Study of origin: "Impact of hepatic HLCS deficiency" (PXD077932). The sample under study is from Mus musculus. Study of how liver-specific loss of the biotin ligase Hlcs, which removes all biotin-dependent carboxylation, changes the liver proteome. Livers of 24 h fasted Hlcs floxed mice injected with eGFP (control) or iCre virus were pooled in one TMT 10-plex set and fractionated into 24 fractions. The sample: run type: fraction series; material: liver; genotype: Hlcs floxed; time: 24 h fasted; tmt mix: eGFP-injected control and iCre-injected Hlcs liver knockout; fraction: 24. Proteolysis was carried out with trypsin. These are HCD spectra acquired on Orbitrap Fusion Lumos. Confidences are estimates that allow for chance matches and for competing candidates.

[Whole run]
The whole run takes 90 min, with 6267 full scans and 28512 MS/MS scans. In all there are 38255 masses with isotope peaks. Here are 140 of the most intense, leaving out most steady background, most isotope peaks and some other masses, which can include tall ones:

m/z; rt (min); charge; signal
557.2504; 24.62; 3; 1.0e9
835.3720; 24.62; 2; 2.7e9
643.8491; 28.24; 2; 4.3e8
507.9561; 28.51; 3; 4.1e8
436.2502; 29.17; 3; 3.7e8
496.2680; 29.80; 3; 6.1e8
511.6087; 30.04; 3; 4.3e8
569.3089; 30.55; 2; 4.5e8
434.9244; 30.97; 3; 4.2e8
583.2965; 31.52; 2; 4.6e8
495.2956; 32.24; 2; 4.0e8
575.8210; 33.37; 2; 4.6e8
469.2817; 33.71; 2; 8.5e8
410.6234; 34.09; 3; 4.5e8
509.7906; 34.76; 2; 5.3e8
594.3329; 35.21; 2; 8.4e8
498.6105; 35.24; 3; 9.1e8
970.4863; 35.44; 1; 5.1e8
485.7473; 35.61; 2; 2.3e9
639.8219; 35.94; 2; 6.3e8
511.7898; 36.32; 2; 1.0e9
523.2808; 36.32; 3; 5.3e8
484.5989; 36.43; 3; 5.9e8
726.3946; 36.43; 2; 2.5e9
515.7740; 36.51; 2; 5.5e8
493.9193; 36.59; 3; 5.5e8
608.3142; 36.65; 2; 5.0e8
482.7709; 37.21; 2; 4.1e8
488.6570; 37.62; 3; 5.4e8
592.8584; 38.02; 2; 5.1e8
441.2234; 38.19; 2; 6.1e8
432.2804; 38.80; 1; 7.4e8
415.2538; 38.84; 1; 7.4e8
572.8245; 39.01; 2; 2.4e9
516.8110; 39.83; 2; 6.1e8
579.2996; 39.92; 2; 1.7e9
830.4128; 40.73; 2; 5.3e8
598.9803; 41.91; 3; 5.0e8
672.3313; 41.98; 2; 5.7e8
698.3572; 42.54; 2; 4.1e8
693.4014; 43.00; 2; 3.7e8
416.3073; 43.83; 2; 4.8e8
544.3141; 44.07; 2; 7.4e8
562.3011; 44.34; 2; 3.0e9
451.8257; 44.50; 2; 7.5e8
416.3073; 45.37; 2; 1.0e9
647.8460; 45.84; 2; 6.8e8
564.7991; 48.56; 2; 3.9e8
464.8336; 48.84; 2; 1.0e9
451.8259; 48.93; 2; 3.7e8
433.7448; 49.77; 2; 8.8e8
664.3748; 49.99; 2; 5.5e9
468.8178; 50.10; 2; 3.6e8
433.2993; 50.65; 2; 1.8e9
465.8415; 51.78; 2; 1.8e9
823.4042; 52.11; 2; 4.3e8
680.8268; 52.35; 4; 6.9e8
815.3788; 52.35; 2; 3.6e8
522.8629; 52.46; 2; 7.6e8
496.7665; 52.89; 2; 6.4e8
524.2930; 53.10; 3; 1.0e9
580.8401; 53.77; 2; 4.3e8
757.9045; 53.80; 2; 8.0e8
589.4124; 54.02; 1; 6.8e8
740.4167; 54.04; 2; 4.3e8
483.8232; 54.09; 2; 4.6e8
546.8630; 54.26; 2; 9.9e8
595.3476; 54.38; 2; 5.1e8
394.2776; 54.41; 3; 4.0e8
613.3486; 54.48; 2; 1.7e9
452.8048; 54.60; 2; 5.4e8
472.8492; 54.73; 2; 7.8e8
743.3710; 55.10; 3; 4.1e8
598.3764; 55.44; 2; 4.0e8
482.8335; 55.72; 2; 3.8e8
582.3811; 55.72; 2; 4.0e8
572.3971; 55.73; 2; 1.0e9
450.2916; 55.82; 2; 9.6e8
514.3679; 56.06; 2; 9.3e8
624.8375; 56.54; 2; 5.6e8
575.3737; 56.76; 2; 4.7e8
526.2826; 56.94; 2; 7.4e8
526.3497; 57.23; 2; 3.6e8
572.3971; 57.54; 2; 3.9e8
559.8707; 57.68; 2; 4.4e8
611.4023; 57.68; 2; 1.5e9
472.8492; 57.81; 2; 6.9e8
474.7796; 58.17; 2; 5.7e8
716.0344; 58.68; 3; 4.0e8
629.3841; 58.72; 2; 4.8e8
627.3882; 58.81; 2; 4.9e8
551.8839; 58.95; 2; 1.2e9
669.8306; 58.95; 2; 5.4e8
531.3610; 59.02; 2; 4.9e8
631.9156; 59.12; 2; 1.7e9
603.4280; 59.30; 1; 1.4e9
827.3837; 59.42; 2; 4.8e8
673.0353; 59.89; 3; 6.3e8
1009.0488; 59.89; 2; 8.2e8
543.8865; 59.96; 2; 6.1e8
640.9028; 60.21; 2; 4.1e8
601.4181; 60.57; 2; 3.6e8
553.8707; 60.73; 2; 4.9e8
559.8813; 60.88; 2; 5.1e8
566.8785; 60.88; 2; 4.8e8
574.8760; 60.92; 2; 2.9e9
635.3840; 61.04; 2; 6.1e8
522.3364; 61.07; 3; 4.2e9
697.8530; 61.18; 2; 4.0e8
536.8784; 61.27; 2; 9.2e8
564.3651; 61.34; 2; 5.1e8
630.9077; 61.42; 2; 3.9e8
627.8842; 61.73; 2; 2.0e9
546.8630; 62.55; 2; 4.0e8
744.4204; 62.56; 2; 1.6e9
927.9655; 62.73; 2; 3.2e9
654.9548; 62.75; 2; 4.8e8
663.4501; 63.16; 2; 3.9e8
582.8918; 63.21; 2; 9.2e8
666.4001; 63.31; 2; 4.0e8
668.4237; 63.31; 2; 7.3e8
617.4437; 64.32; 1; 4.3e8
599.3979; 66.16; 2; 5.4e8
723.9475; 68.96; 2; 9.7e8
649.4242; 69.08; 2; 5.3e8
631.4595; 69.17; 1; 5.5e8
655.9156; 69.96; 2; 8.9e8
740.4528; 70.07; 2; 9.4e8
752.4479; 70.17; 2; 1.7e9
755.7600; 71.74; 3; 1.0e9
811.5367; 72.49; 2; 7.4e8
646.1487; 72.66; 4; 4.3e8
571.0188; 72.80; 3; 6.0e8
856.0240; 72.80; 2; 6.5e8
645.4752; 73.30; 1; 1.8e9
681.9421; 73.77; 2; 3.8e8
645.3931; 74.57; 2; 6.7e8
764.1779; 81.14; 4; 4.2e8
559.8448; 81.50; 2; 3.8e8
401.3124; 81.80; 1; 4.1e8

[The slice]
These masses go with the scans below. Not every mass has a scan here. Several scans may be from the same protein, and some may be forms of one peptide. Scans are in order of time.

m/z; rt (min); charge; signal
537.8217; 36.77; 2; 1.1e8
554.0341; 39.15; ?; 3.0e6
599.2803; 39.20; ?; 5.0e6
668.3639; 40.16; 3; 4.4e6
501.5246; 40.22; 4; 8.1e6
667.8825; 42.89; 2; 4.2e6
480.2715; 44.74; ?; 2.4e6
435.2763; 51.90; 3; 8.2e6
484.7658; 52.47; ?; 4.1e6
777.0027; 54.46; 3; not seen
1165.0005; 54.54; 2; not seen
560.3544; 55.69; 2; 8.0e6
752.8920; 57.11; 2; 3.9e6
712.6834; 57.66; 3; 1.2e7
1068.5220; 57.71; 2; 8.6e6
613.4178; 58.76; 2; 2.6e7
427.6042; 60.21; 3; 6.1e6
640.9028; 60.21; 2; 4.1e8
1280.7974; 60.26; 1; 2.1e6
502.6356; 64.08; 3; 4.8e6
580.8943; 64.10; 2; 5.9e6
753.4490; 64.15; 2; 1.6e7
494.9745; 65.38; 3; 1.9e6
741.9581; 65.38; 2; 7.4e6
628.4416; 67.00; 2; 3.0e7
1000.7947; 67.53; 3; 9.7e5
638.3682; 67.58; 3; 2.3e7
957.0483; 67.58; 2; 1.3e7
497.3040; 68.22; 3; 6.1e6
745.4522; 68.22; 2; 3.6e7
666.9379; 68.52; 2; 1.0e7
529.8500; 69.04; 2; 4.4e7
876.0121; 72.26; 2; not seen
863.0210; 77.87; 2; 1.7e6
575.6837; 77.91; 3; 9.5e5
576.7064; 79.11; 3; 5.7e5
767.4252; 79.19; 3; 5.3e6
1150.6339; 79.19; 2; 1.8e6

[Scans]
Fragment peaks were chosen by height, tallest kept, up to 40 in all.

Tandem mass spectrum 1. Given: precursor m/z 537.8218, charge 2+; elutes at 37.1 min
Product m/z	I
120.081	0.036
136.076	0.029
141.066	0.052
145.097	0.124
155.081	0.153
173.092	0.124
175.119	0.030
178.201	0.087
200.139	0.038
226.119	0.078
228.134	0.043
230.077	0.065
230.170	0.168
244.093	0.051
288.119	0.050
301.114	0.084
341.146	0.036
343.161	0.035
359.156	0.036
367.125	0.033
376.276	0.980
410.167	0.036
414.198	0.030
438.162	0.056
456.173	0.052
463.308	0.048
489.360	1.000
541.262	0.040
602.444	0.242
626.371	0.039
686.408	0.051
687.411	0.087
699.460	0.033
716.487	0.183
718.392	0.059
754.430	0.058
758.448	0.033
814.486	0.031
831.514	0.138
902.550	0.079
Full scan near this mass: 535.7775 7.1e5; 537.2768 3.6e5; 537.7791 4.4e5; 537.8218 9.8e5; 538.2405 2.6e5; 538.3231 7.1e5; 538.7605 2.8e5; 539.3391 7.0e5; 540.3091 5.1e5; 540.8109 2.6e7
Proposed peptide: ATADNLIK[TMT6plex]
Assignment confidence: confident, 99%
Alternative assignments: nothing close
Peaks accounted for: 145.097 = a2; 155.081 = b2-H2O; 173.092 = b2; 200.139 = int NL-CO; 226.119 = b3-H2O; 228.134 = int NL; 230.077 = int DN; 230.170 = tag ion; 288.119 = int TAD; 301.114 = int ADN; 341.146 = b4-H2O; 343.161 = int DNL; 359.156 = b4; 376.276 = y1; 414.198 = int ADNL; 456.173 = b5-NH3; 489.360 = y2; 602.444 = y3; 699.460 = y4-NH3; 716.487 = y4; 814.486 = y5-NH3; 831.514 = y5; 902.550 = y6

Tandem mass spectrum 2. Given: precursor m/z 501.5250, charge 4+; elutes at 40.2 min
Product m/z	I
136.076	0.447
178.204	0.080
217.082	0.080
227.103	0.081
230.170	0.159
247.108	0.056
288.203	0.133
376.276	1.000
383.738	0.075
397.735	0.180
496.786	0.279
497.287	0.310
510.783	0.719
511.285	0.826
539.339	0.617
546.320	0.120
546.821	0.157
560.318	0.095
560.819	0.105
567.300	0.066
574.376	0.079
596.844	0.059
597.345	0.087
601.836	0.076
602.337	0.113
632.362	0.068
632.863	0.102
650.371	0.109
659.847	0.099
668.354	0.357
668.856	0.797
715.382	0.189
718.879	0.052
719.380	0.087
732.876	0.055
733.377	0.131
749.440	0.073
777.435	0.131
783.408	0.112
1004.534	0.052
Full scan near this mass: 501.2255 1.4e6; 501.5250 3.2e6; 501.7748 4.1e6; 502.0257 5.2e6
Proposed peptide: RSPSRPLPEVTDEYK[TMT6plex]
Assignment confidence: confident, 99%
Alternative assignments: nothing close
Peaks accounted for: 136.076 = Imm-Y; 217.082 = int TD; 227.103 = int PE; 230.170 = tag ion; 376.276 = y1; 397.735 = b7++; 510.783 = b9++; 511.285 = b9++ iso1; 539.339 = y2; 560.318 = b10++; 560.819 = b10++ iso1; 567.300 = b5-NH3; 601.836 = b11-H2O++; 602.337 = b11-H2O++ iso1; 650.371 = y3-H2O; 659.847 = b12-NH3++; 668.354 = b12++; 732.876 = b13++; 777.435 = b7-NH3; 783.408 = y4

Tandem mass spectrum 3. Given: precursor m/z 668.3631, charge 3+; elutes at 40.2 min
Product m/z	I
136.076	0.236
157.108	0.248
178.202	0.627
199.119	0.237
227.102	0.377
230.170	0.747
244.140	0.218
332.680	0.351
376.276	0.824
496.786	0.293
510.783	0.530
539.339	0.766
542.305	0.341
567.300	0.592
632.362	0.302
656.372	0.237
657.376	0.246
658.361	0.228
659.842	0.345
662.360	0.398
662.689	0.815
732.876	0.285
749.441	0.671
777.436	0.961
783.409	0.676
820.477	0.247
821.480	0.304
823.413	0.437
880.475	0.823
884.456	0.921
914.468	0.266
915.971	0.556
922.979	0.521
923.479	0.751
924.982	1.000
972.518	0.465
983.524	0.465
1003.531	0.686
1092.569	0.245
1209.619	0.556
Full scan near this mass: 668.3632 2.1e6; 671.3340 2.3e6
Same neutral mass as scan 2, in a different charge state and at about the same time. Shared peaks include that scan's b9++, b13++, y1, y2 and y4.
Proposed peptide: RSPSRPLPEVTDEYK[TMT6plex]
Assignment confidence: confident, 99%
Alternative assignments: nothing close
Peaks accounted for: 136.076 = Imm-Y; 227.102 = int PE; 230.170 = tag ion; 244.140 = b2; 332.680 = b6-NH3++; 376.276 = y1; 510.783 = b9++; 539.339 = y2; 567.300 = b5-NH3; 659.842 = b12-NH3++; 662.360 = parent-H2O+++; 662.689 = parent-NH3+++; 732.876 = b13++; 777.436 = b7-NH3; 783.409 = y4; 880.475 = y13++; 884.456 = y5; 983.524 = y6; 1003.531 = b9-NH3; 1209.619 = y8

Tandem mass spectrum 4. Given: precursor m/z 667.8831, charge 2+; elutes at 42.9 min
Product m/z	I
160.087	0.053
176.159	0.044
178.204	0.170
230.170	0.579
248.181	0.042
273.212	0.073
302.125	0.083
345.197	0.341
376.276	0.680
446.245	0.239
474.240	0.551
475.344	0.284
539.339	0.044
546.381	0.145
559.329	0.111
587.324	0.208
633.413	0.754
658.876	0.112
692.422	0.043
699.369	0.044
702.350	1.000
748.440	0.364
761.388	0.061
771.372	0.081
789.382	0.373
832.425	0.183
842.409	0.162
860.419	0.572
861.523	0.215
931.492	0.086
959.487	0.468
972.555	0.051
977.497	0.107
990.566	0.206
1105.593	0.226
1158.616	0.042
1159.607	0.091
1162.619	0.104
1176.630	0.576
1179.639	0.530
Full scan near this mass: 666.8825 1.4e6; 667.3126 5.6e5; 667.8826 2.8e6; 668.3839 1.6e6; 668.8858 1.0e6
Proposed peptide: [TMT6plex]-DEIDSAVK[TMT6plex]
Assignment confidence: confident, 99%
Alternative assignments: nothing close
Peaks accounted for: 230.170 = tag ion; 345.197 = b1; 376.276 = y1; 446.245 = a2; 474.240 = b2; 475.344 = y2; 546.381 = y3; 559.329 = a3; 587.324 = b3; 633.413 = y4; 658.876 = parent-H2O++; 702.350 = b4; 748.440 = y5; 761.388 = a5; 771.372 = b5-H2O; 789.382 = b5; 832.425 = a6; 842.409 = b6-H2O; 860.419 = b6; 861.523 = y6; 931.492 = a7; 959.487 = b7; 972.555 = y7-H2O; 990.566 = y7

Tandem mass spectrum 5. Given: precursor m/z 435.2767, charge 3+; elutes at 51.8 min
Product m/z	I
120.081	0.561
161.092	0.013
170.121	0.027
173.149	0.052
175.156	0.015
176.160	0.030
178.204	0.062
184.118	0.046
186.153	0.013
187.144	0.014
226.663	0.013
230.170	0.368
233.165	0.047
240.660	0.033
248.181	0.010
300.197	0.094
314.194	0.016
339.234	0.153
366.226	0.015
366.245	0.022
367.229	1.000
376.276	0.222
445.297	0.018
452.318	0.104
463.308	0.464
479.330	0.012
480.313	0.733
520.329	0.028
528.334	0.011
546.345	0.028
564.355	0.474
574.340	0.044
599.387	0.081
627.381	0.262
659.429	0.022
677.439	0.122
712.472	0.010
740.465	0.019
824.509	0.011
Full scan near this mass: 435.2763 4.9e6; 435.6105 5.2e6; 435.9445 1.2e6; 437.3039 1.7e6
Proposed peptide: [TMT6plex]-HLFLTSK[TMT6plex]
Assignment confidence: confident, 99%
Alternative assignments: nothing close
Peaks accounted for: 120.081 = Imm-F; 184.118 = b1++; 230.170 = tag ion; 240.660 = b2++; 314.194 = b3++; 339.234 = a1; 367.229 = b1; 376.276 = y1; 445.297 = y2-H2O; 452.318 = a2; 463.308 = y2; 480.313 = b2; 546.345 = y3-H2O; 564.355 = y3; 599.387 = a3; 627.381 = b3; 659.429 = y4-H2O; 677.439 = y4; 712.472 = a4; 740.465 = b4; 824.509 = y5

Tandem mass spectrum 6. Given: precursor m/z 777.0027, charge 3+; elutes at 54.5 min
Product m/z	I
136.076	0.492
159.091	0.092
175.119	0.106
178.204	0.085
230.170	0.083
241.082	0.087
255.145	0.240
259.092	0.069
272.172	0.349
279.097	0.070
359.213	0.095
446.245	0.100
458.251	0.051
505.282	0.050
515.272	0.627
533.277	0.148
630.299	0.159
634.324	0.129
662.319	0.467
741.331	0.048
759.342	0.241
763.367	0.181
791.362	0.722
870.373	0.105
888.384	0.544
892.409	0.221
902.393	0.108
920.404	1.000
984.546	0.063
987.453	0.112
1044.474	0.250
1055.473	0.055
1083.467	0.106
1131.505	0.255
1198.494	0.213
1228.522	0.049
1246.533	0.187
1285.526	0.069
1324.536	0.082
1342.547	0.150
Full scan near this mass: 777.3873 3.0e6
Proposed peptide: [TMT6plex]-ESSEEEYDSGVEEDGWPR
Assignment confidence: confident, 99%
Alternative assignments: nothing close
Peaks accounted for: 136.076 = Imm-Y; 159.091 = Imm-W; 175.119 = y1; 230.170 = tag ion; 241.082 = int EE-H2O; 255.145 = y2-NH3; 259.092 = int EE; 272.172 = y2; 279.097 = int YD; 359.213 = b1; 446.245 = b2; 458.251 = y3; 505.282 = a3; 515.272 = y4; 533.277 = b3; 630.299 = y5; 634.324 = a4; 662.319 = b4; 741.331 = y6-H2O; 759.342 = y6; 763.367 = a5; 791.362 = b5; 870.373 = y7-H2O; 888.384 = y7; 892.409 = a6; 902.393 = b6-H2O; 920.404 = b6; 987.453 = y8; 1044.474 = y9; 1055.473 = a7; 1083.467 = b7; 1131.505 = y10; 1198.494 = b8; 1228.522 = y11-H2O; 1246.533 = y11; 1285.526 = b9; 1324.536 = b10-H2O; 1342.547 = b10

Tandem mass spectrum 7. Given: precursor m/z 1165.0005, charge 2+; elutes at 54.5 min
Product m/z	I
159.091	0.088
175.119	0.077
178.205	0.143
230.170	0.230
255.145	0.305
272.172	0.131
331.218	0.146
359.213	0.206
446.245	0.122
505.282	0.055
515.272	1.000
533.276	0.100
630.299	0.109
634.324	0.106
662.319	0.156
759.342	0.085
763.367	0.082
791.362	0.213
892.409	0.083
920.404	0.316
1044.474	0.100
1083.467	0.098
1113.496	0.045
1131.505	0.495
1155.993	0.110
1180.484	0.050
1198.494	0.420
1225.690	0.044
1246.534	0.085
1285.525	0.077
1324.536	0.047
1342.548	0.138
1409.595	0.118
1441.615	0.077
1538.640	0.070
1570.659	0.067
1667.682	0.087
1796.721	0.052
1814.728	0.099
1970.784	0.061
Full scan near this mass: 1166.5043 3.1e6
The same neutral mass as scan 6, at another charge and at about the same time. The peaks in common include that scan's y1, y2, y4, y5, y6, y9, y10 and y11.
Proposed peptide: [TMT6plex]-ESSEEEYDSGVEEDGWPR
Assignment confidence: confident, 99%
Alternative assignments: nothing close
Peaks accounted for: 159.091 = Imm-W; 175.119 = y1; 230.170 = tag ion; 255.145 = y2-NH3; 272.172 = y2; 331.218 = a1; 359.213 = b1; 446.245 = b2; 505.282 = a3; 515.272 = y4; 533.276 = b3; 630.299 = y5; 634.324 = a4; 662.319 = b4; 759.342 = y6; 763.367 = a5; 791.362 = b5; 892.409 = a6; 920.404 = b6; 1044.474 = y9; 1083.467 = b7; 1113.496 = y10-H2O; 1131.505 = y10; 1155.993 = parent-H2O++; 1180.484 = b8-H2O; 1198.494 = b8; 1246.534 = y11; 1285.525 = b9; 1324.536 = b10-H2O; 1342.548 = b10; 1409.595 = y12; 1441.615 = b11; 1538.640 = y13; 1570.659 = b12; 1667.682 = y14; 1796.721 = y15; 1814.728 = b14; 1970.784 = y17

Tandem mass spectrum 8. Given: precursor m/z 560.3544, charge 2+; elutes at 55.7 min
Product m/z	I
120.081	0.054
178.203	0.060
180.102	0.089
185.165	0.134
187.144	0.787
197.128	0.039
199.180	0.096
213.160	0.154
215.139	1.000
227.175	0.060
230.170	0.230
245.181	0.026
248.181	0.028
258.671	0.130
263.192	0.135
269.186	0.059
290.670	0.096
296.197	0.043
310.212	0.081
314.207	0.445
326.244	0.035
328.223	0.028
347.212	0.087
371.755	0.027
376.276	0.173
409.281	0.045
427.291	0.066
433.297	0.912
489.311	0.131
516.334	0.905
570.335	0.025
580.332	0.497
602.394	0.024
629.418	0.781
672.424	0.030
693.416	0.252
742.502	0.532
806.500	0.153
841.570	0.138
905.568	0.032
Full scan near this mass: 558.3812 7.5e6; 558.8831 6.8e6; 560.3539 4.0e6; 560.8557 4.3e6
Proposed peptide: TLVLLM[Oxidation]GK[TMT6plex]
Assignment confidence: confident, 99%
Alternative assignments: nothing close
Peaks accounted for: 185.165 = int LV-CO; 187.144 = a2; 197.128 = b2-H2O; 199.180 = int LL-CO; 213.160 = int LV; 215.139 = b2; 227.175 = int LL; 230.170 = tag ion; 296.197 = b3-H2O; 314.207 = b3; 326.244 = int LVL; 347.212 = y4++; 376.276 = y1; 409.281 = b4-H2O; 427.291 = b4; 433.297 = y2; 516.334 = y3-CH4SO; 580.332 = y3; 629.418 = y4-CH4SO; 693.416 = y4; 742.502 = y5-CH4SO; 806.500 = y5; 841.570 = y6-CH4SO; 905.568 = y6

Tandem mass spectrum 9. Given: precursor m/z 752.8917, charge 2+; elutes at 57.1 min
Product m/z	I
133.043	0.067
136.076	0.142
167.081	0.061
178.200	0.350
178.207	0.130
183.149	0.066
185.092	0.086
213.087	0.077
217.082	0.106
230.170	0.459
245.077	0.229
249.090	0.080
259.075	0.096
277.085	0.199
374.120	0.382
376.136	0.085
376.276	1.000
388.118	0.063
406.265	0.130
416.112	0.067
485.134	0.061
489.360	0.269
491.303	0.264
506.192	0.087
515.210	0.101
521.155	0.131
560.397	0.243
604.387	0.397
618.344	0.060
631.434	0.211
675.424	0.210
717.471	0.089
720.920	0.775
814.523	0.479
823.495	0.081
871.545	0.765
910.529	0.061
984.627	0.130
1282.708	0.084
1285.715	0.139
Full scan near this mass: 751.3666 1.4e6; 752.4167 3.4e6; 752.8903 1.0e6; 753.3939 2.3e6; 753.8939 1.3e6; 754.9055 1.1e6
Proposed peptide: DEEM[Oxidation]IGPILDK[TMT6plex]
Assignment confidence: confident, 99%
Alternative assignments: nothing close
Peaks accounted for: 217.082 = a2; 230.170 = tag ion; 245.077 = b2; 249.090 = int EM[Oxidation]-CO; 259.075 = int EM[Oxidation]-H2O; 277.085 = int EM[Oxidation]; 374.120 = b3; 376.276 = y1; 491.303 = y2; 521.155 = b4; 604.387 = y3; 717.471 = y4; 814.523 = y5; 871.545 = y6; 984.627 = y7

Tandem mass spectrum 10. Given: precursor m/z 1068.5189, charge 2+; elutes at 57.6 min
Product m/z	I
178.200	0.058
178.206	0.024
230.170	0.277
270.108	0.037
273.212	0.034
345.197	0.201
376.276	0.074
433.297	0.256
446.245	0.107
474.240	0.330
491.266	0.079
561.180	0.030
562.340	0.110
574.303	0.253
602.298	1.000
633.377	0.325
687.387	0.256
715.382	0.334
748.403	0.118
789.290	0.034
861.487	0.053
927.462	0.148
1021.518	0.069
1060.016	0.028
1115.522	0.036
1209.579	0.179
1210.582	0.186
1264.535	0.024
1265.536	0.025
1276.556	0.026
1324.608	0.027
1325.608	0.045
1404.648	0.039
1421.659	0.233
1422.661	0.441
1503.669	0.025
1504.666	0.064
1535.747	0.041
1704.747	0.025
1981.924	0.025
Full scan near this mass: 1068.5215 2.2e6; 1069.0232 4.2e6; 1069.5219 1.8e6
Proposed peptide: [TMT6plex]-DEQIPDGMC[Carbamidomethyl]IDAEGK[TMT6plex]
Assignment confidence: confident, 99%
Alternative assignments: nothing close
Peaks accounted for: 230.170 = tag ion; 270.108 = int PDG; 345.197 = b1; 376.276 = y1; 433.297 = y2; 446.245 = a2; 474.240 = b2; 561.180 = int PDGMC[Carbamidomethyl]; 562.340 = y3; 574.303 = a3; 602.298 = b3; 633.377 = y4; 687.387 = a4; 715.382 = b4; 748.403 = y5; 861.487 = y6; 927.462 = b6; 1021.518 = y7; 1060.016 = parent-NH3++; 1115.522 = b8; 1209.579 = y9; 1210.582 = y9 iso1; 1324.608 = y10; 1421.659 = y11; 1503.669 = b11

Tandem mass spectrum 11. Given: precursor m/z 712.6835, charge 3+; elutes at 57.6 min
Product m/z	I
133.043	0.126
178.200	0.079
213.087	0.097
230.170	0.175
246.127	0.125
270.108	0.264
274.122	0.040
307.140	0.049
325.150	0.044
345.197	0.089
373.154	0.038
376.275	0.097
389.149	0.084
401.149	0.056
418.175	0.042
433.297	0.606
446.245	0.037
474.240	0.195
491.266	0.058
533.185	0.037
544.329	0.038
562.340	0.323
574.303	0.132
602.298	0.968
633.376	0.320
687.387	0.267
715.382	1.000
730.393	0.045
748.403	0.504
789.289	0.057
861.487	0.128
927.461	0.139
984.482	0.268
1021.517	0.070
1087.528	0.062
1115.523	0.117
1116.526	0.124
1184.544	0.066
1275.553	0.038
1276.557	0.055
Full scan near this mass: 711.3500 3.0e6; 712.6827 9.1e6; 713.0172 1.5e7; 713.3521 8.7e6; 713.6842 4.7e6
The same neutral mass as scan 10, at another charge and at about the same time. The peaks in common include that scan's b8, y1, y2, y3, y4, y5, y6 and y7.
Proposed peptide: [TMT6plex]-DEQIPDGMC[Carbamidomethyl]IDAEGK[TMT6plex]
Assignment confidence: confident, 99%
Alternative assignments: nothing close
Peaks accounted for: 133.043 = Imm-C(cam); 213.087 = int PD; 230.170 = tag ion; 246.127 = int C[Carbamidomethyl]I-CO; 270.108 = int PDG; 274.122 = int C[Carbamidomethyl]I; 345.197 = b1; 376.275 = y1; 389.149 = int C[Carbamidomethyl]ID; 401.149 = int PDGM; 433.297 = y2; 446.245 = a2; 474.240 = b2; 544.329 = y3-H2O; 562.340 = y3; 574.303 = a3; 602.298 = b3; 633.376 = y4; 687.387 = a4; 715.382 = b4; 730.393 = y5-H2O; 748.403 = y5; 861.487 = y6; 927.461 = b6; 984.482 = b7; 1021.517 = y7; 1087.528 = a8; 1115.523 = b8; 1116.526 = b8 iso1; 1275.553 = b9; 1276.557 = b9 iso1

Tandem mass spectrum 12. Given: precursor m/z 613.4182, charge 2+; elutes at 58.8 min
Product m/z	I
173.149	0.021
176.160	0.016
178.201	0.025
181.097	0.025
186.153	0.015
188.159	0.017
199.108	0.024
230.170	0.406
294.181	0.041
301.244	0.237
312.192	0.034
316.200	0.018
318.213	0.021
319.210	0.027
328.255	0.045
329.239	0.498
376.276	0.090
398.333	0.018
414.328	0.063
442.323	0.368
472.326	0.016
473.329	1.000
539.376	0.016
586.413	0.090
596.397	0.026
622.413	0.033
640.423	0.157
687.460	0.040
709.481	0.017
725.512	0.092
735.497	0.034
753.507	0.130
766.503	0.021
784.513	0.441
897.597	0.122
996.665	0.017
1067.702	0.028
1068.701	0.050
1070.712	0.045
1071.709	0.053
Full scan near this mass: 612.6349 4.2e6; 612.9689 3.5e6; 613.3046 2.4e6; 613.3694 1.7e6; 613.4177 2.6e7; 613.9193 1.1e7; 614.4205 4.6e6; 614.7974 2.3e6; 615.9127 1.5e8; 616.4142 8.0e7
Proposed peptide: [TMT6plex]-VLPTIPK[TMT6plex]
Assignment confidence: confident, 99%
Alternative assignments: nothing close
Peaks accounted for: 181.097 = int PT-H2O; 199.108 = int PT; 230.170 = tag ion; 294.181 = int LPT-H2O; 301.244 = a1; 312.192 = int LPT; 329.239 = b1; 376.276 = y1; 414.328 = a2; 442.323 = b2; 473.329 = y2; 539.376 = b3; 586.413 = y3; 622.413 = b4-H2O; 640.423 = b4; 687.460 = y4; 725.512 = a5; 735.497 = b5-H2O; 753.507 = b5; 766.503 = y5-H2O; 784.513 = y5; 897.597 = y6

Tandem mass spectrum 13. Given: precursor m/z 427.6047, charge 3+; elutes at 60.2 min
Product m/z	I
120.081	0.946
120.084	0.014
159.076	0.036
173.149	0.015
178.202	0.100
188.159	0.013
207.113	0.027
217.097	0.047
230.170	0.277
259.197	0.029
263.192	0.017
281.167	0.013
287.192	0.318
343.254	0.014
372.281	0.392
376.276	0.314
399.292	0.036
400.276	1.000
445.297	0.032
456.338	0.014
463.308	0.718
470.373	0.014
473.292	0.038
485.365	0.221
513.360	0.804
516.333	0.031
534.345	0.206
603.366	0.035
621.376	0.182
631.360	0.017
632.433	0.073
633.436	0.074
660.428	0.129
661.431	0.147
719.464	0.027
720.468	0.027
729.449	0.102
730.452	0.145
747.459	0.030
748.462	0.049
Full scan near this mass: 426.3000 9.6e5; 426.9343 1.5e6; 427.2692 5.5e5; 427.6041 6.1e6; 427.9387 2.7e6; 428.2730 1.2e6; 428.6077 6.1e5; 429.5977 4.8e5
Proposed peptide: [TMT6plex]-GLLFSASK[TMT6plex]
Assignment confidence: confident, 99%
Alternative assignments: nothing close
Peaks accounted for: 120.081 = Imm-F; 159.076 = int SA; 230.170 = tag ion; 259.197 = a1; 287.192 = b1; 372.281 = a2; 376.276 = y1; 400.276 = b2; 445.297 = y2-H2O; 463.308 = y2; 485.365 = a3; 513.360 = b3; 516.333 = y3-H2O; 534.345 = y3; 603.366 = y4-H2O; 621.376 = y4; 632.433 = a4; 660.428 = b4; 719.464 = a5; 729.449 = b5-H2O; 747.459 = b5

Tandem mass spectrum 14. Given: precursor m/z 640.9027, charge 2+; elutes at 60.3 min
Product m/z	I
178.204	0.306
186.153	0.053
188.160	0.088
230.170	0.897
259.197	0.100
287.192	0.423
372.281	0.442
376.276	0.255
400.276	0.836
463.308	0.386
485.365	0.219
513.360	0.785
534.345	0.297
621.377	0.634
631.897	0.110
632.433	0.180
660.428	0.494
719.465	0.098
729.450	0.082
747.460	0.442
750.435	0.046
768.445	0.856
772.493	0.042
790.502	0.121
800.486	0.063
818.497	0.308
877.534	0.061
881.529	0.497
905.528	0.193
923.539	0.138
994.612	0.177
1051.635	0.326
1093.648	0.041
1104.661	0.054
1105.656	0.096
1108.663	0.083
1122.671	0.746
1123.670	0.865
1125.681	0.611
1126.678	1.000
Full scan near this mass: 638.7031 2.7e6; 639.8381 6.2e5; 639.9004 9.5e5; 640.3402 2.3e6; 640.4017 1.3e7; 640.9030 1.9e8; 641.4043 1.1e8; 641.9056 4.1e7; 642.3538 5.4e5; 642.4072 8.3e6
Same neutral mass as scan 13, at another charge and at about the same time. Shared peaks include scan 13's b2, b3, b4, b5, y1, y2, y3 and y4.
Proposed peptide: [TMT6plex]-GLLFSASK[TMT6plex]
Assignment confidence: confident, 99%
Alternative assignments: nothing close
Peaks accounted for: 230.170 = tag ion; 259.197 = a1; 287.192 = b1; 372.281 = a2; 376.276 = y1; 400.276 = b2; 463.308 = y2; 485.365 = a3; 513.360 = b3; 534.345 = y3; 621.377 = y4; 631.897 = parent-H2O++; 632.433 = a4; 660.428 = b4; 719.465 = a5; 729.450 = b5-H2O; 747.460 = b5; 750.435 = y5-H2O; 768.445 = y5; 790.502 = a6; 800.486 = b6-H2O; 818.497 = b6; 877.534 = a7; 881.529 = y6; 905.528 = b7; 994.612 = y7

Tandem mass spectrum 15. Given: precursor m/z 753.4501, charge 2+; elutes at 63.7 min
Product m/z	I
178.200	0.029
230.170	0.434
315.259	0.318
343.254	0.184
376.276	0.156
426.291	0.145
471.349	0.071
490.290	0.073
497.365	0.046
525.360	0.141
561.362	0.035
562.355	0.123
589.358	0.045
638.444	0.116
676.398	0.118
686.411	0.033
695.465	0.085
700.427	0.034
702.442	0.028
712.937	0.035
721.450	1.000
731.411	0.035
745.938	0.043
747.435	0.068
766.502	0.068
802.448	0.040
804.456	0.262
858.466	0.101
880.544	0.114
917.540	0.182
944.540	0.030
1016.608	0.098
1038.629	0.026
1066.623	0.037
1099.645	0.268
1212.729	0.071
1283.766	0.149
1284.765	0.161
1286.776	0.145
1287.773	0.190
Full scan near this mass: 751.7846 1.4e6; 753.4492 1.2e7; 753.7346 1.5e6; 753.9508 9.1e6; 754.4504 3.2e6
Proposed peptide: [TMT6plex]-IM[Oxidation]VLGANWK[TMT6plex]
Assignment confidence: confident, 99%
Alternative assignments: nothing close
Peaks accounted for: 230.170 = tag ion; 315.259 = a1; 343.254 = b1; 376.276 = y1; 426.291 = b2-CH4SO; 490.290 = b2; 525.360 = b3-CH4SO; 561.362 = a3; 562.355 = y2; 589.358 = b3; 638.444 = b4-CH4SO; 676.398 = y3; 695.465 = b5-CH4SO; 702.442 = b4; 721.450 = parent-CH4SO++; 747.435 = y4; 766.502 = b6-CH4SO; 804.456 = y5; 880.544 = b7-CH4SO; 917.540 = y6; 944.540 = b7; 1016.608 = y7; 1066.623 = b8-CH4SO; 1099.645 = y8-CH4SO

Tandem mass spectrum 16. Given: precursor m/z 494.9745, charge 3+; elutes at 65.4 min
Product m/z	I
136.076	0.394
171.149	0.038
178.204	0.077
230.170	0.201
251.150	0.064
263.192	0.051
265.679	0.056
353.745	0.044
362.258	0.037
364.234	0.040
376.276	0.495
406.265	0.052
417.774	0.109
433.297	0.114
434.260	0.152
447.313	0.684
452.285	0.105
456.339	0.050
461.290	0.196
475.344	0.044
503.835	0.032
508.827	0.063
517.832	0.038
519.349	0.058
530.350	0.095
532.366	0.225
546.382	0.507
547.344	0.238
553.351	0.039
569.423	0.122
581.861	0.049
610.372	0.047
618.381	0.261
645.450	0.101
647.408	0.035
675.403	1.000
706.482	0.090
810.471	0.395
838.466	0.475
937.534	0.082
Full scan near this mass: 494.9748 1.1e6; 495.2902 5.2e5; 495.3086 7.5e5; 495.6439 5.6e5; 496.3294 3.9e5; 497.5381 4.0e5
Proposed peptide: [TMT6plex]-GFLAGYVVAK[TMT6plex]
Assignment confidence: confident, 99%
Alternative assignments: nothing close
Peaks accounted for: 136.076 = Imm-Y; 230.170 = tag ion; 376.276 = y1; 406.265 = a2; 434.260 = b2; 447.313 = y2; 519.349 = a3; 546.382 = y3; 547.344 = b3; 618.381 = b4; 645.450 = y4; 647.408 = a5; 675.403 = b5; 810.471 = a6; 838.466 = b6; 937.534 = b7

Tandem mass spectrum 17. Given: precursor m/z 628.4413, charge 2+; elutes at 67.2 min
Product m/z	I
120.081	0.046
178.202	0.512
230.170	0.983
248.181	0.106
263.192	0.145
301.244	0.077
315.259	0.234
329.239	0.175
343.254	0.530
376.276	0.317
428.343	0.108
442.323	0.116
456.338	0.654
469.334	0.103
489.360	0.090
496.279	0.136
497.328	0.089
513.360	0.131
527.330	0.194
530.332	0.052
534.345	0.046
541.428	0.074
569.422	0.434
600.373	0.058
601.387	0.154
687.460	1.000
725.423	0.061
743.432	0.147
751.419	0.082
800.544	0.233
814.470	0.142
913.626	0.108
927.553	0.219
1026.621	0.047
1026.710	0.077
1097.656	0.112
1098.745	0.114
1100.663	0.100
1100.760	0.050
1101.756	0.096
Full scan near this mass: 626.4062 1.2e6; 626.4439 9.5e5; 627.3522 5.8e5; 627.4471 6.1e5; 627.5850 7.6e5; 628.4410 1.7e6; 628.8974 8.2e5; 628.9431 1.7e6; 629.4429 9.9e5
Proposed peptide: [TMT6plex]-LIIPTLK[TMT6plex]
Assignment confidence: fairly confident, 90%
Alternative assignments: nothing close
Peaks accounted for: 230.170 = tag ion; 315.259 = a1; 343.254 = b1; 376.276 = y1; 428.343 = a2; 456.338 = b2; 489.360 = y2; 541.428 = a3; 569.422 = b3; 687.460 = y4; 800.544 = y5; 913.626 = y6

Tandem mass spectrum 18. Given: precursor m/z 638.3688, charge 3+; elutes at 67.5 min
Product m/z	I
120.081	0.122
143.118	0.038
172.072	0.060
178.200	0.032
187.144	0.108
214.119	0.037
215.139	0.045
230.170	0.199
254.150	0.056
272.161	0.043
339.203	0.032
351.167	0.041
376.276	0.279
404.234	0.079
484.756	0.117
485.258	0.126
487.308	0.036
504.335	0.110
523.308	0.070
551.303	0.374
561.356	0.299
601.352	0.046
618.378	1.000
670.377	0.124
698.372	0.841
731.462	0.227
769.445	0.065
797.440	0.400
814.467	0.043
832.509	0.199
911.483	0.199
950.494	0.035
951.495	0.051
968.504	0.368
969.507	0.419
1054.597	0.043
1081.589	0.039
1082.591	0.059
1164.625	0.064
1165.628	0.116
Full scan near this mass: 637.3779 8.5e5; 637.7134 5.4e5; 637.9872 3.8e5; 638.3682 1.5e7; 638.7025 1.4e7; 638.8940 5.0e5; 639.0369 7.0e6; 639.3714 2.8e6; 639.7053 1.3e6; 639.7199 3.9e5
Proposed peptide: [TMT6plex]-SSFFVNGLTLGGQK[TMT6plex]
Assignment confidence: confident, 99%
Alternative assignments: nothing close
Peaks accounted for: 120.081 = Imm-F; 172.072 = int NG; 187.144 = int LT-CO; 214.119 = int VN; 215.139 = int LT; 230.170 = tag ion; 254.150 = int GLT-H2O; 272.161 = int GLT; 376.276 = y1; 404.234 = b2; 487.308 = y2-NH3; 504.335 = y2; 523.308 = a3; 551.303 = b3; 561.356 = y3; 601.352 = y4-NH3; 618.378 = y4; 670.377 = a4; 698.372 = b4; 731.462 = y5; 769.445 = a5; 797.440 = b5; 832.509 = y6; 911.483 = b6; 950.494 = b7-H2O; 968.504 = b7; 969.507 = b7 iso1; 1081.589 = b8; 1164.625 = b9-H2O

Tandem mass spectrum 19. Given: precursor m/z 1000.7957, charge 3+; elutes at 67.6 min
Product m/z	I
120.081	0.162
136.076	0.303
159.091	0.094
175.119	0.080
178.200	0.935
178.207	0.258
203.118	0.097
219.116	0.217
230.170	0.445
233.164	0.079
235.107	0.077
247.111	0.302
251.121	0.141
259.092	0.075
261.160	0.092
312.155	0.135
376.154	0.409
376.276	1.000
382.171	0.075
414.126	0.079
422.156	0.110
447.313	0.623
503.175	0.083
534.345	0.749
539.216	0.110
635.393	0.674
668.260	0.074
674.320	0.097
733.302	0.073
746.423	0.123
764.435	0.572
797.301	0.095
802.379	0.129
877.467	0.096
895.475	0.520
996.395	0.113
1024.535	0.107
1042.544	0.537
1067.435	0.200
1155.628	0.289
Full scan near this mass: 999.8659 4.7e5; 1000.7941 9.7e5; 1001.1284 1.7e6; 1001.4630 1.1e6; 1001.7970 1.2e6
Proposed peptide: M[Oxidation]VEYEEAQAYADDNSLLFMETSAK[TMT6plex]
Assignment confidence: confident, 99%
Alternative assignments: nothing close
Peaks accounted for: 120.081 = Imm-F; 136.076 = Imm-Y; 219.116 = a2; 230.170 = tag ion; 233.164 = int LF-CO; 235.107 = int AY; 247.111 = b2; 259.092 = int EE; 261.160 = int LF; 312.155 = b3-CH4SO; 376.154 = b3; 376.276 = y1; 422.156 = int EYE; 447.313 = y2; 534.345 = y3; 539.216 = b4; 635.393 = y4; 668.260 = b5; 733.302 = b6-CH4SO; 746.423 = y5-H2O; 764.435 = y5; 797.301 = b6; 877.467 = y6-H2O; 895.475 = y6; 996.395 = b8; 1024.535 = y7-H2O; 1042.544 = y7; 1067.435 = b9; 1155.628 = y8

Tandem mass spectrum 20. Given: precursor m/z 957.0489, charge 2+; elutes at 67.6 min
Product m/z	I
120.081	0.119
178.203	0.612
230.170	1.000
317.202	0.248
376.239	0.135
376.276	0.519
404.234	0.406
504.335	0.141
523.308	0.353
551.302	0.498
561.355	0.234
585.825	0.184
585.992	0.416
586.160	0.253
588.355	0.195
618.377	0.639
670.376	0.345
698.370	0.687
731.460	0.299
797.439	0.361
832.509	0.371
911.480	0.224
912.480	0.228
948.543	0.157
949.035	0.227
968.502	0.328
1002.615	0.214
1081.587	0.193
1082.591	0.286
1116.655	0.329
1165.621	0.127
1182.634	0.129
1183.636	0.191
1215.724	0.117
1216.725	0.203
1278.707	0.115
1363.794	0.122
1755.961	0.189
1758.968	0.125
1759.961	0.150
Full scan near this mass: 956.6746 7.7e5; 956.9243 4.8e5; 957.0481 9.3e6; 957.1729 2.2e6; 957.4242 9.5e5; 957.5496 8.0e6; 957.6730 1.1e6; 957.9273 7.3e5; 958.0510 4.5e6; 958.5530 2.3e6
The same neutral mass as scan 18, at another charge and at about the same time. The peaks in common include scan 18's b7, b8, y1, y2, y3, y4, y5 and y6.
Proposed peptide: [TMT6plex]-SSFFVNGLTLGGQK[TMT6plex]
Assignment confidence: confident, 99%
Alternative assignments: nothing close
Peaks accounted for: 120.081 = Imm-F; 230.170 = tag ion; 317.202 = b1; 376.239 = a2; 376.276 = y1; 404.234 = b2; 504.335 = y2; 523.308 = a3; 551.302 = b3; 561.355 = y3; 618.377 = y4; 670.376 = a4; 698.370 = b4; 731.460 = y5; 797.439 = b5; 832.509 = y6; 911.480 = b6; 912.480 = b6 iso1; 948.543 = parent-NH3++; 968.502 = b7; 1002.615 = y8; 1081.587 = b8; 1116.655 = y9; 1182.634 = b9; 1215.724 = y10

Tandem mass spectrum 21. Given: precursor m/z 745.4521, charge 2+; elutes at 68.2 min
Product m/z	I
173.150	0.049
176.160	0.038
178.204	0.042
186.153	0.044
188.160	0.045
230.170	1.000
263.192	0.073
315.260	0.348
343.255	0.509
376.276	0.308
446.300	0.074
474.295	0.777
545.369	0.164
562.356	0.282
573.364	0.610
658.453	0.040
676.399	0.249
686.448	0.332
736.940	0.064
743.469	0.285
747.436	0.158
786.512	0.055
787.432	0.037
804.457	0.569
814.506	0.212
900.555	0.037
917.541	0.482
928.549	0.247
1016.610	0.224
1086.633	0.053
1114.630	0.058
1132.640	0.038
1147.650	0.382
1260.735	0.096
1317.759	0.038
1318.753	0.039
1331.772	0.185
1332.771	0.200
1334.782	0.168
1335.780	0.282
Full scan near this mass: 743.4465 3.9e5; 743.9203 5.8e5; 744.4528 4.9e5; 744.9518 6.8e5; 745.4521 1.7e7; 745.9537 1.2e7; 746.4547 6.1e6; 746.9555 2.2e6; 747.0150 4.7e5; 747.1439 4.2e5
Against scan 15, the neutral mass is about 16.00 Da lighter. Recurring here: that scan's b1, y1, y2, y3, y4, y5, y6 and y7. Moved by the same mass: that scan's b2 to 474.295, b3 to 573.364, b4 to 686.448, b7 to 928.549.
Proposed peptide: [TMT6plex]-IMVLGANWK[TMT6plex]
Assignment confidence: confident, 99%
Alternative assignments: nothing close
Peaks accounted for: 230.170 = tag ion; 315.260 = a1; 343.255 = b1; 376.276 = y1; 446.300 = a2; 474.295 = b2; 545.369 = a3; 562.356 = y2; 573.364 = b3; 658.453 = a4; 676.399 = y3; 686.448 = b4; 736.940 = parent-NH3++; 743.469 = b5; 747.436 = y4; 786.512 = a6; 787.432 = y5-NH3; 804.457 = y5; 814.506 = b6; 900.555 = a7; 917.541 = y6; 928.549 = b7; 1016.610 = y7; 1086.633 = a8; 1114.630 = b8; 1147.650 = y8

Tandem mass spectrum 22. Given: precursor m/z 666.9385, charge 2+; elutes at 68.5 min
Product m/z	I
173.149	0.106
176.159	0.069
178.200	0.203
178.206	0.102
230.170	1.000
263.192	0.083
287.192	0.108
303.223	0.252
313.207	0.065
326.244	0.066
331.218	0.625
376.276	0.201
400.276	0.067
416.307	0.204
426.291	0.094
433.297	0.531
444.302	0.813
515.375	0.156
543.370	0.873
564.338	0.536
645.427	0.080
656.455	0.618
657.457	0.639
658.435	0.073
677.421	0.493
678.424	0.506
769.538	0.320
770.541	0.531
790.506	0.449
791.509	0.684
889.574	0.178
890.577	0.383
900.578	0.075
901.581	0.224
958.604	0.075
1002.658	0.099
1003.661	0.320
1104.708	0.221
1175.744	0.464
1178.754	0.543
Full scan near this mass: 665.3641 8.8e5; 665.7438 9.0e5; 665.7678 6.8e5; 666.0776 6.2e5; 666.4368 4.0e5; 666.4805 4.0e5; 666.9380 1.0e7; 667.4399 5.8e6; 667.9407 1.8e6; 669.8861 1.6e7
Proposed peptide: [TMT6plex]-TLVLLMGK[TMT6plex]
Assignment confidence: confident, 99%
Alternative assignments: nothing close
Peaks accounted for: 230.170 = tag ion; 303.223 = a1; 326.244 = int LVL; 331.218 = b1; 376.276 = y1; 416.307 = a2; 426.291 = b2-H2O; 433.297 = y2; 444.302 = b2; 515.375 = a3; 543.370 = b3; 564.338 = y3; 656.455 = b4; 677.421 = y4; 769.538 = b5; 790.506 = y5; 889.574 = y6; 900.578 = b6; 1002.658 = y7

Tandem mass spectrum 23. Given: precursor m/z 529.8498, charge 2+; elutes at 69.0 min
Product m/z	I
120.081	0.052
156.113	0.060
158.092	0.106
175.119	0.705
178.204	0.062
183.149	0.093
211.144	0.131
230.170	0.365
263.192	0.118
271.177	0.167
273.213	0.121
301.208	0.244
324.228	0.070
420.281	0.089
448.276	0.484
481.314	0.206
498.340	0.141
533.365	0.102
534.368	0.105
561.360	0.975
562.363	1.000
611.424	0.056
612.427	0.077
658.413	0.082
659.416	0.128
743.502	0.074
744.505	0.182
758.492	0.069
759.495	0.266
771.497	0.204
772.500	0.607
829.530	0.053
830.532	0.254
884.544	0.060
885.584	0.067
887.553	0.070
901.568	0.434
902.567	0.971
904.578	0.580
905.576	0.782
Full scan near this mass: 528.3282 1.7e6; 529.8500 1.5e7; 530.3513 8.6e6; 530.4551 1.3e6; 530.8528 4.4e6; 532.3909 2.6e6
Proposed peptide: [TMT6plex]-AFLPLLR
Assignment confidence: confident, 99%
Alternative assignments: nothing close
Peaks accounted for: 120.081 = Imm-F; 158.092 = y1-NH3; 175.119 = y1; 230.170 = tag ion; 271.177 = y2-NH3; 273.213 = a1; 301.208 = b1; 324.228 = int LPL; 420.281 = a2; 448.276 = b2; 481.314 = y4-NH3; 498.340 = y4; 533.365 = a3; 561.360 = b3; 611.424 = y5; 658.413 = b4; 743.502 = a5; 758.492 = y6; 771.497 = b5

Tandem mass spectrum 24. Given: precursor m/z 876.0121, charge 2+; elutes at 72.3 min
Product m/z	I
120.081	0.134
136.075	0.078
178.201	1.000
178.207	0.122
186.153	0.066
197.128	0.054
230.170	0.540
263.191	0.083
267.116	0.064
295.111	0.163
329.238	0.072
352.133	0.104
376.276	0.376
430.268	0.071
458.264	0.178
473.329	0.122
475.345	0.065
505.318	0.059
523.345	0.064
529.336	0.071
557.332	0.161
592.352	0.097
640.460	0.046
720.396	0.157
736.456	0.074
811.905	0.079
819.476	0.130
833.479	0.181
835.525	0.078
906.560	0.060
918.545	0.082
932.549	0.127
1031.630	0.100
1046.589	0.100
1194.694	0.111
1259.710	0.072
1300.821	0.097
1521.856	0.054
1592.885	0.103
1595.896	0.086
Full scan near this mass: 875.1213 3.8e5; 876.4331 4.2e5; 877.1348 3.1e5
Proposed peptide: [TMT6plex]-PMVYLVNLSEK[TMT6plex]
Assignment confidence: confident, 99%
Alternative assignments: nothing close
Peaks accounted for: 136.075 = Imm-Y; 230.170 = tag ion; 376.276 = y1; 430.268 = a2; 458.264 = b2; 505.318 = y2; 529.336 = a3; 557.332 = b3; 592.352 = y3; 720.396 = b4; 819.476 = y5; 833.479 = b5; 918.545 = y6; 932.549 = b6; 1031.630 = y7; 1046.589 = b7; 1194.694 = y8

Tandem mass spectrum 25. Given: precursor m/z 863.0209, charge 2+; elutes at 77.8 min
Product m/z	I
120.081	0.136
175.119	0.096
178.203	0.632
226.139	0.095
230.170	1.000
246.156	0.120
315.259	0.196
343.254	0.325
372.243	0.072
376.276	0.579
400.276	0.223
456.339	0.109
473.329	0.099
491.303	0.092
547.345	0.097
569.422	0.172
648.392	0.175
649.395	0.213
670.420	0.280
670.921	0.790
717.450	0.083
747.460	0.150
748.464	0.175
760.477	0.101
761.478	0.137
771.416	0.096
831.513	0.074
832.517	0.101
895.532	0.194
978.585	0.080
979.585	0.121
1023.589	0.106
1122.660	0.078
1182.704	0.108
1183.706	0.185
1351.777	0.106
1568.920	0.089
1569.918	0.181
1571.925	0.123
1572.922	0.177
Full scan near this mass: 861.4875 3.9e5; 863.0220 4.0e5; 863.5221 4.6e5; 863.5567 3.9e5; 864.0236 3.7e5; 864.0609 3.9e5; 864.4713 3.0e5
Proposed peptide: [TMT6plex]-LGFTVFAGVLDK[TMT6plex]
Assignment confidence: confident, 99%
Alternative assignments: nothing close
Peaks accounted for: 120.081 = Imm-F; 230.170 = tag ion; 315.259 = a1; 343.254 = b1; 376.276 = y1; 400.276 = b2; 491.303 = y2; 547.345 = b3; 648.392 = b4; 747.460 = b5; 760.477 = y5; 831.513 = y6; 978.585 = y7

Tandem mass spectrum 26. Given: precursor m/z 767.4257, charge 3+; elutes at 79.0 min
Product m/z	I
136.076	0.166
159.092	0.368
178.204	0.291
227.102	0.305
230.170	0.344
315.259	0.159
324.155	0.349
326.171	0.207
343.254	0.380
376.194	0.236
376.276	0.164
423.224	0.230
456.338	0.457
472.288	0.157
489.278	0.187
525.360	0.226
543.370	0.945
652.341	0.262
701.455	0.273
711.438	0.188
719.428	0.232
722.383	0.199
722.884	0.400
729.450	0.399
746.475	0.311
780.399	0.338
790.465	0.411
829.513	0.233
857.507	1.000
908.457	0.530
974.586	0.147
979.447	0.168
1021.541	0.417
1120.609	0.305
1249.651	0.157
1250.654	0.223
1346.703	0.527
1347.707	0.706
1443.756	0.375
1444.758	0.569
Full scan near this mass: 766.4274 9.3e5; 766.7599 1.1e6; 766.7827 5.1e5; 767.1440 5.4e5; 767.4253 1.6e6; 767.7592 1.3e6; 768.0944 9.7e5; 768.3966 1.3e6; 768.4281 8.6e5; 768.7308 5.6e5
Proposed peptide: [TMT6plex]-IISWQPPEVIQQYLSGGR
Assignment confidence: confident, 99%
Alternative assignments: nothing close
Peaks accounted for: 136.076 = Imm-Y; 159.092 = Imm-W; 227.102 = int PE; 230.170 = tag ion; 315.259 = a1; 324.155 = int PPE; 326.171 = int PEV; 343.254 = b1; 376.194 = y4; 423.224 = int PPEV; 456.338 = b2; 489.278 = y5; 525.360 = b3-H2O; 543.370 = b3; 652.341 = y6; 701.455 = a4; 711.438 = b4-H2O; 722.383 = y13++; 729.450 = b4; 780.399 = y7; 829.513 = a5; 857.507 = b5; 908.457 = y8; 1021.541 = y9; 1120.609 = y10; 1249.651 = y11; 1250.654 = y11 iso1; 1346.703 = y12; 1347.707 = y12 iso1; 1443.756 = y13; 1444.758 = y13 iso1

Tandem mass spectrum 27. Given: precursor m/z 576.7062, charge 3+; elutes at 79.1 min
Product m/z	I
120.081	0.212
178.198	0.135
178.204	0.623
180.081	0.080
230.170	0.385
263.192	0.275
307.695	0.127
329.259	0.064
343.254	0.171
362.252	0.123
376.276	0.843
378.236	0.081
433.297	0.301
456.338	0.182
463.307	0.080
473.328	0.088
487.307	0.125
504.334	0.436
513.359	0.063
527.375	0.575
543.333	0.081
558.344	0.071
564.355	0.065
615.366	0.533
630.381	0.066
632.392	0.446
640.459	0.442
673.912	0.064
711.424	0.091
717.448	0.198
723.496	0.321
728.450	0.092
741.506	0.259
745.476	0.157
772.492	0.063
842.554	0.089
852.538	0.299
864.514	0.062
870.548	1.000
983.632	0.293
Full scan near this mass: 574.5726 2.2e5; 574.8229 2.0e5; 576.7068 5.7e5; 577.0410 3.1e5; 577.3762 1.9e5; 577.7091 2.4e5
Proposed peptide: [TMT6plex]-LLAITELLQQK[TMT6plex]
Assignment confidence: confident, 99%
Alternative assignments: nothing close
Peaks accounted for: 230.170 = tag ion; 343.254 = b1; 376.276 = y1; 456.338 = b2; 487.307 = y2-NH3; 504.334 = y2; 527.375 = b3; 615.366 = y3-NH3; 632.392 = y3; 640.459 = b4; 723.496 = b5-H2O; 728.450 = y4-NH3; 741.506 = b5; 745.476 = y4; 842.554 = a6; 852.538 = b6-H2O; 870.548 = b6; 983.632 = b7

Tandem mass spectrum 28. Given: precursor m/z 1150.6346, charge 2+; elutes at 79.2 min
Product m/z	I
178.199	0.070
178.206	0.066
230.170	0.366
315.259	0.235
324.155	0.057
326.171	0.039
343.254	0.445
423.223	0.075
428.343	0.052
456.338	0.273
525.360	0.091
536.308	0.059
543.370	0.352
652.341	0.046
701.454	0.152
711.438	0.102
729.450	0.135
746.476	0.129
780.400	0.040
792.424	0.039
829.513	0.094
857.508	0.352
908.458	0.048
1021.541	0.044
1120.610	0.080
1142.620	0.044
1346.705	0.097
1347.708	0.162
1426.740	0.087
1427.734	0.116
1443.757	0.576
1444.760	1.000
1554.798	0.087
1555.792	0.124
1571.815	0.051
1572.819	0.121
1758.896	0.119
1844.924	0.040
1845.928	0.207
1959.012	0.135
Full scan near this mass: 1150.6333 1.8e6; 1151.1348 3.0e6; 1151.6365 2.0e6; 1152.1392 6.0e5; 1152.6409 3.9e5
Same neutral mass as scan 26, in a different charge state and at about the same time. Shared peaks include scan 26's b5, y6, y7, y8, y9, y10, y12 and y13.
Proposed peptide: [TMT6plex]-IISWQPPEVIQQYLSGGR
Assignment confidence: confident, 99%
Alternative assignments: nothing close
Peaks accounted for: 230.170 = tag ion; 315.259 = a1; 324.155 = int PPE; 326.171 = int PEV; 343.254 = b1; 423.223 = int PPEV; 428.343 = a2; 456.338 = b2; 525.360 = b3-H2O; 536.308 = int PPEVI; 543.370 = b3; 652.341 = y6; 701.454 = a4; 711.438 = b4-H2O; 729.450 = b4; 780.400 = y7; 829.513 = a5; 857.508 = b5; 908.458 = y8; 1021.541 = y9; 1120.610 = y10; 1346.705 = y12; 1426.740 = y13-NH3; 1427.734 = y13-NH3 iso1; 1443.757 = y13; 1444.760 = y13 iso1; 1554.798 = y14-NH3; 1555.792 = y14-NH3 iso1; 1571.815 = y14; 1844.924 = y16

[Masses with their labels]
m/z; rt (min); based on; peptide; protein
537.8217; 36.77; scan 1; ATADNLIK[TMT6plex]; Eci1
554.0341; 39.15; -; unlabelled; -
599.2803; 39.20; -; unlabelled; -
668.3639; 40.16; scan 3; RSPSRPLPEVTDEYK[TMT6plex]; Ssb
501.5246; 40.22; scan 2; RSPSRPLPEVTDEYK[TMT6plex]; Ssb
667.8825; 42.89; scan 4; [TMT6plex]-DEIDSAVK[TMT6plex]; Wars1
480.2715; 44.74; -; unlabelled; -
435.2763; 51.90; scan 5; [TMT6plex]-HLFLTSK[TMT6plex]; Ola1
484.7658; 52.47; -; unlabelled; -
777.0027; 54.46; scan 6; [TMT6plex]-ESSEEEYDSGVEEDGWPR; Clpx
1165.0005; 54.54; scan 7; [TMT6plex]-ESSEEEYDSGVEEDGWPR; Clpx
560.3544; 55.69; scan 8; TLVLLM[Oxidation]GK[TMT6plex]; Pfn1
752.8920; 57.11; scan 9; DEEM[Oxidation]IGPILDK[TMT6plex]; Ola1
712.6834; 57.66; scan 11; [TMT6plex]-DEQIPDGMC[Carbamidomethyl]IDAEGK[TMT6plex]; Rgn
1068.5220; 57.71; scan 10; [TMT6plex]-DEQIPDGMC[Carbamidomethyl]IDAEGK[TMT6plex]; Rgn
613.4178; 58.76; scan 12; [TMT6plex]-VLPTIPK[TMT6plex]; Copb2
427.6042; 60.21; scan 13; [TMT6plex]-GLLFSASK[TMT6plex]; Sec14l2
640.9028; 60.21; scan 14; [TMT6plex]-GLLFSASK[TMT6plex]; Sec14l2
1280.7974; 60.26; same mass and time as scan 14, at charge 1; [TMT6plex]-GLLFSASK[TMT6plex]; Sec14l2
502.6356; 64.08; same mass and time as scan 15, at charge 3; [TMT6plex]-IM[Oxidation]VLGANWK[TMT6plex]; Sec14l2
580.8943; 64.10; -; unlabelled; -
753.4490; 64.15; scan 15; [TMT6plex]-IM[Oxidation]VLGANWK[TMT6plex]; Sec14l2
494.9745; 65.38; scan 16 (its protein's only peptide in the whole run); [TMT6plex]-GFLAGYVVAK[TMT6plex]; Predicted gene, 58354 (A0AAQ4VMW9) (rests on one peptide)
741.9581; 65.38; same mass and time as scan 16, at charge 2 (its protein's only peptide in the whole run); [TMT6plex]-GFLAGYVVAK[TMT6plex]; Predicted gene, 58354 (A0AAQ4VMW9) (rests on one peptide)
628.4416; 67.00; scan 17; [TMT6plex]-LIIPTLK[TMT6plex]; Hsd17b2 (or a close relative)
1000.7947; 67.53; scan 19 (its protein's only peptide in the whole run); M[Oxidation]VEYEEAQAYADDNSLLFMETSAK[TMT6plex]; Rab5b (rests on one peptide)
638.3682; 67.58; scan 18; [TMT6plex]-SSFFVNGLTLGGQK[TMT6plex]; Pfn1
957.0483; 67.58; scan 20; [TMT6plex]-SSFFVNGLTLGGQK[TMT6plex]; Pfn1
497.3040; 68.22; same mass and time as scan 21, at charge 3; [TMT6plex]-IMVLGANWK[TMT6plex]; Sec14l2
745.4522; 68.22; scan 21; [TMT6plex]-IMVLGANWK[TMT6plex]; Sec14l2
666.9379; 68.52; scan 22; [TMT6plex]-TLVLLMGK[TMT6plex]; Pfn1
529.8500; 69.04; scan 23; [TMT6plex]-AFLPLLR; Hsd17b2
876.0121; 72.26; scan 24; [TMT6plex]-PMVYLVNLSEK[TMT6plex]; Ola1
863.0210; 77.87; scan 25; [TMT6plex]-LGFTVFAGVLDK[TMT6plex]; Hsd17b2
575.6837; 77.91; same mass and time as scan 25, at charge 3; [TMT6plex]-LGFTVFAGVLDK[TMT6plex]; Hsd17b2
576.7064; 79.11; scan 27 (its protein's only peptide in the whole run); [TMT6plex]-LLAITELLQQK[TMT6plex]; Rasa1 (rests on one peptide)
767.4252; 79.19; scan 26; [TMT6plex]-IISWQPPEVIQQYLSGGR; Sec14l2
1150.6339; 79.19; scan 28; [TMT6plex]-IISWQPPEVIQQYLSGGR; Sec14l2

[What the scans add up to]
- Scans 5, 9 and 24: 3 peptides of Obg-like ATPase 1 (Ola1, Q9CZ30). These scans cover residues 156-166 and 217-234 of its 396 residues.
- Scans 8, 18, 20 and 22: 2 peptides of Profilin-1 (Pfn1, P62962). These scans cover residues 57-70 and 109-116 of its 140 residues.
- Scans 13, 14, 15, 21, 26 and 28: 3 peptides of SEC14-like protein 2 (Sec14l2, Q99J08). These scans cover residues 71-88, 110-117 and 217-225 of its 403 residues.
- Scans 17, 23 and 25: 3 peptides of Estradiol 17-beta-dehydrogenase 2 (Hsd17b2, P51658). These scans cover residues 106-117, 203-209 and 306-312 of its 381 residues. 1 of the peptides could also come from a close relative.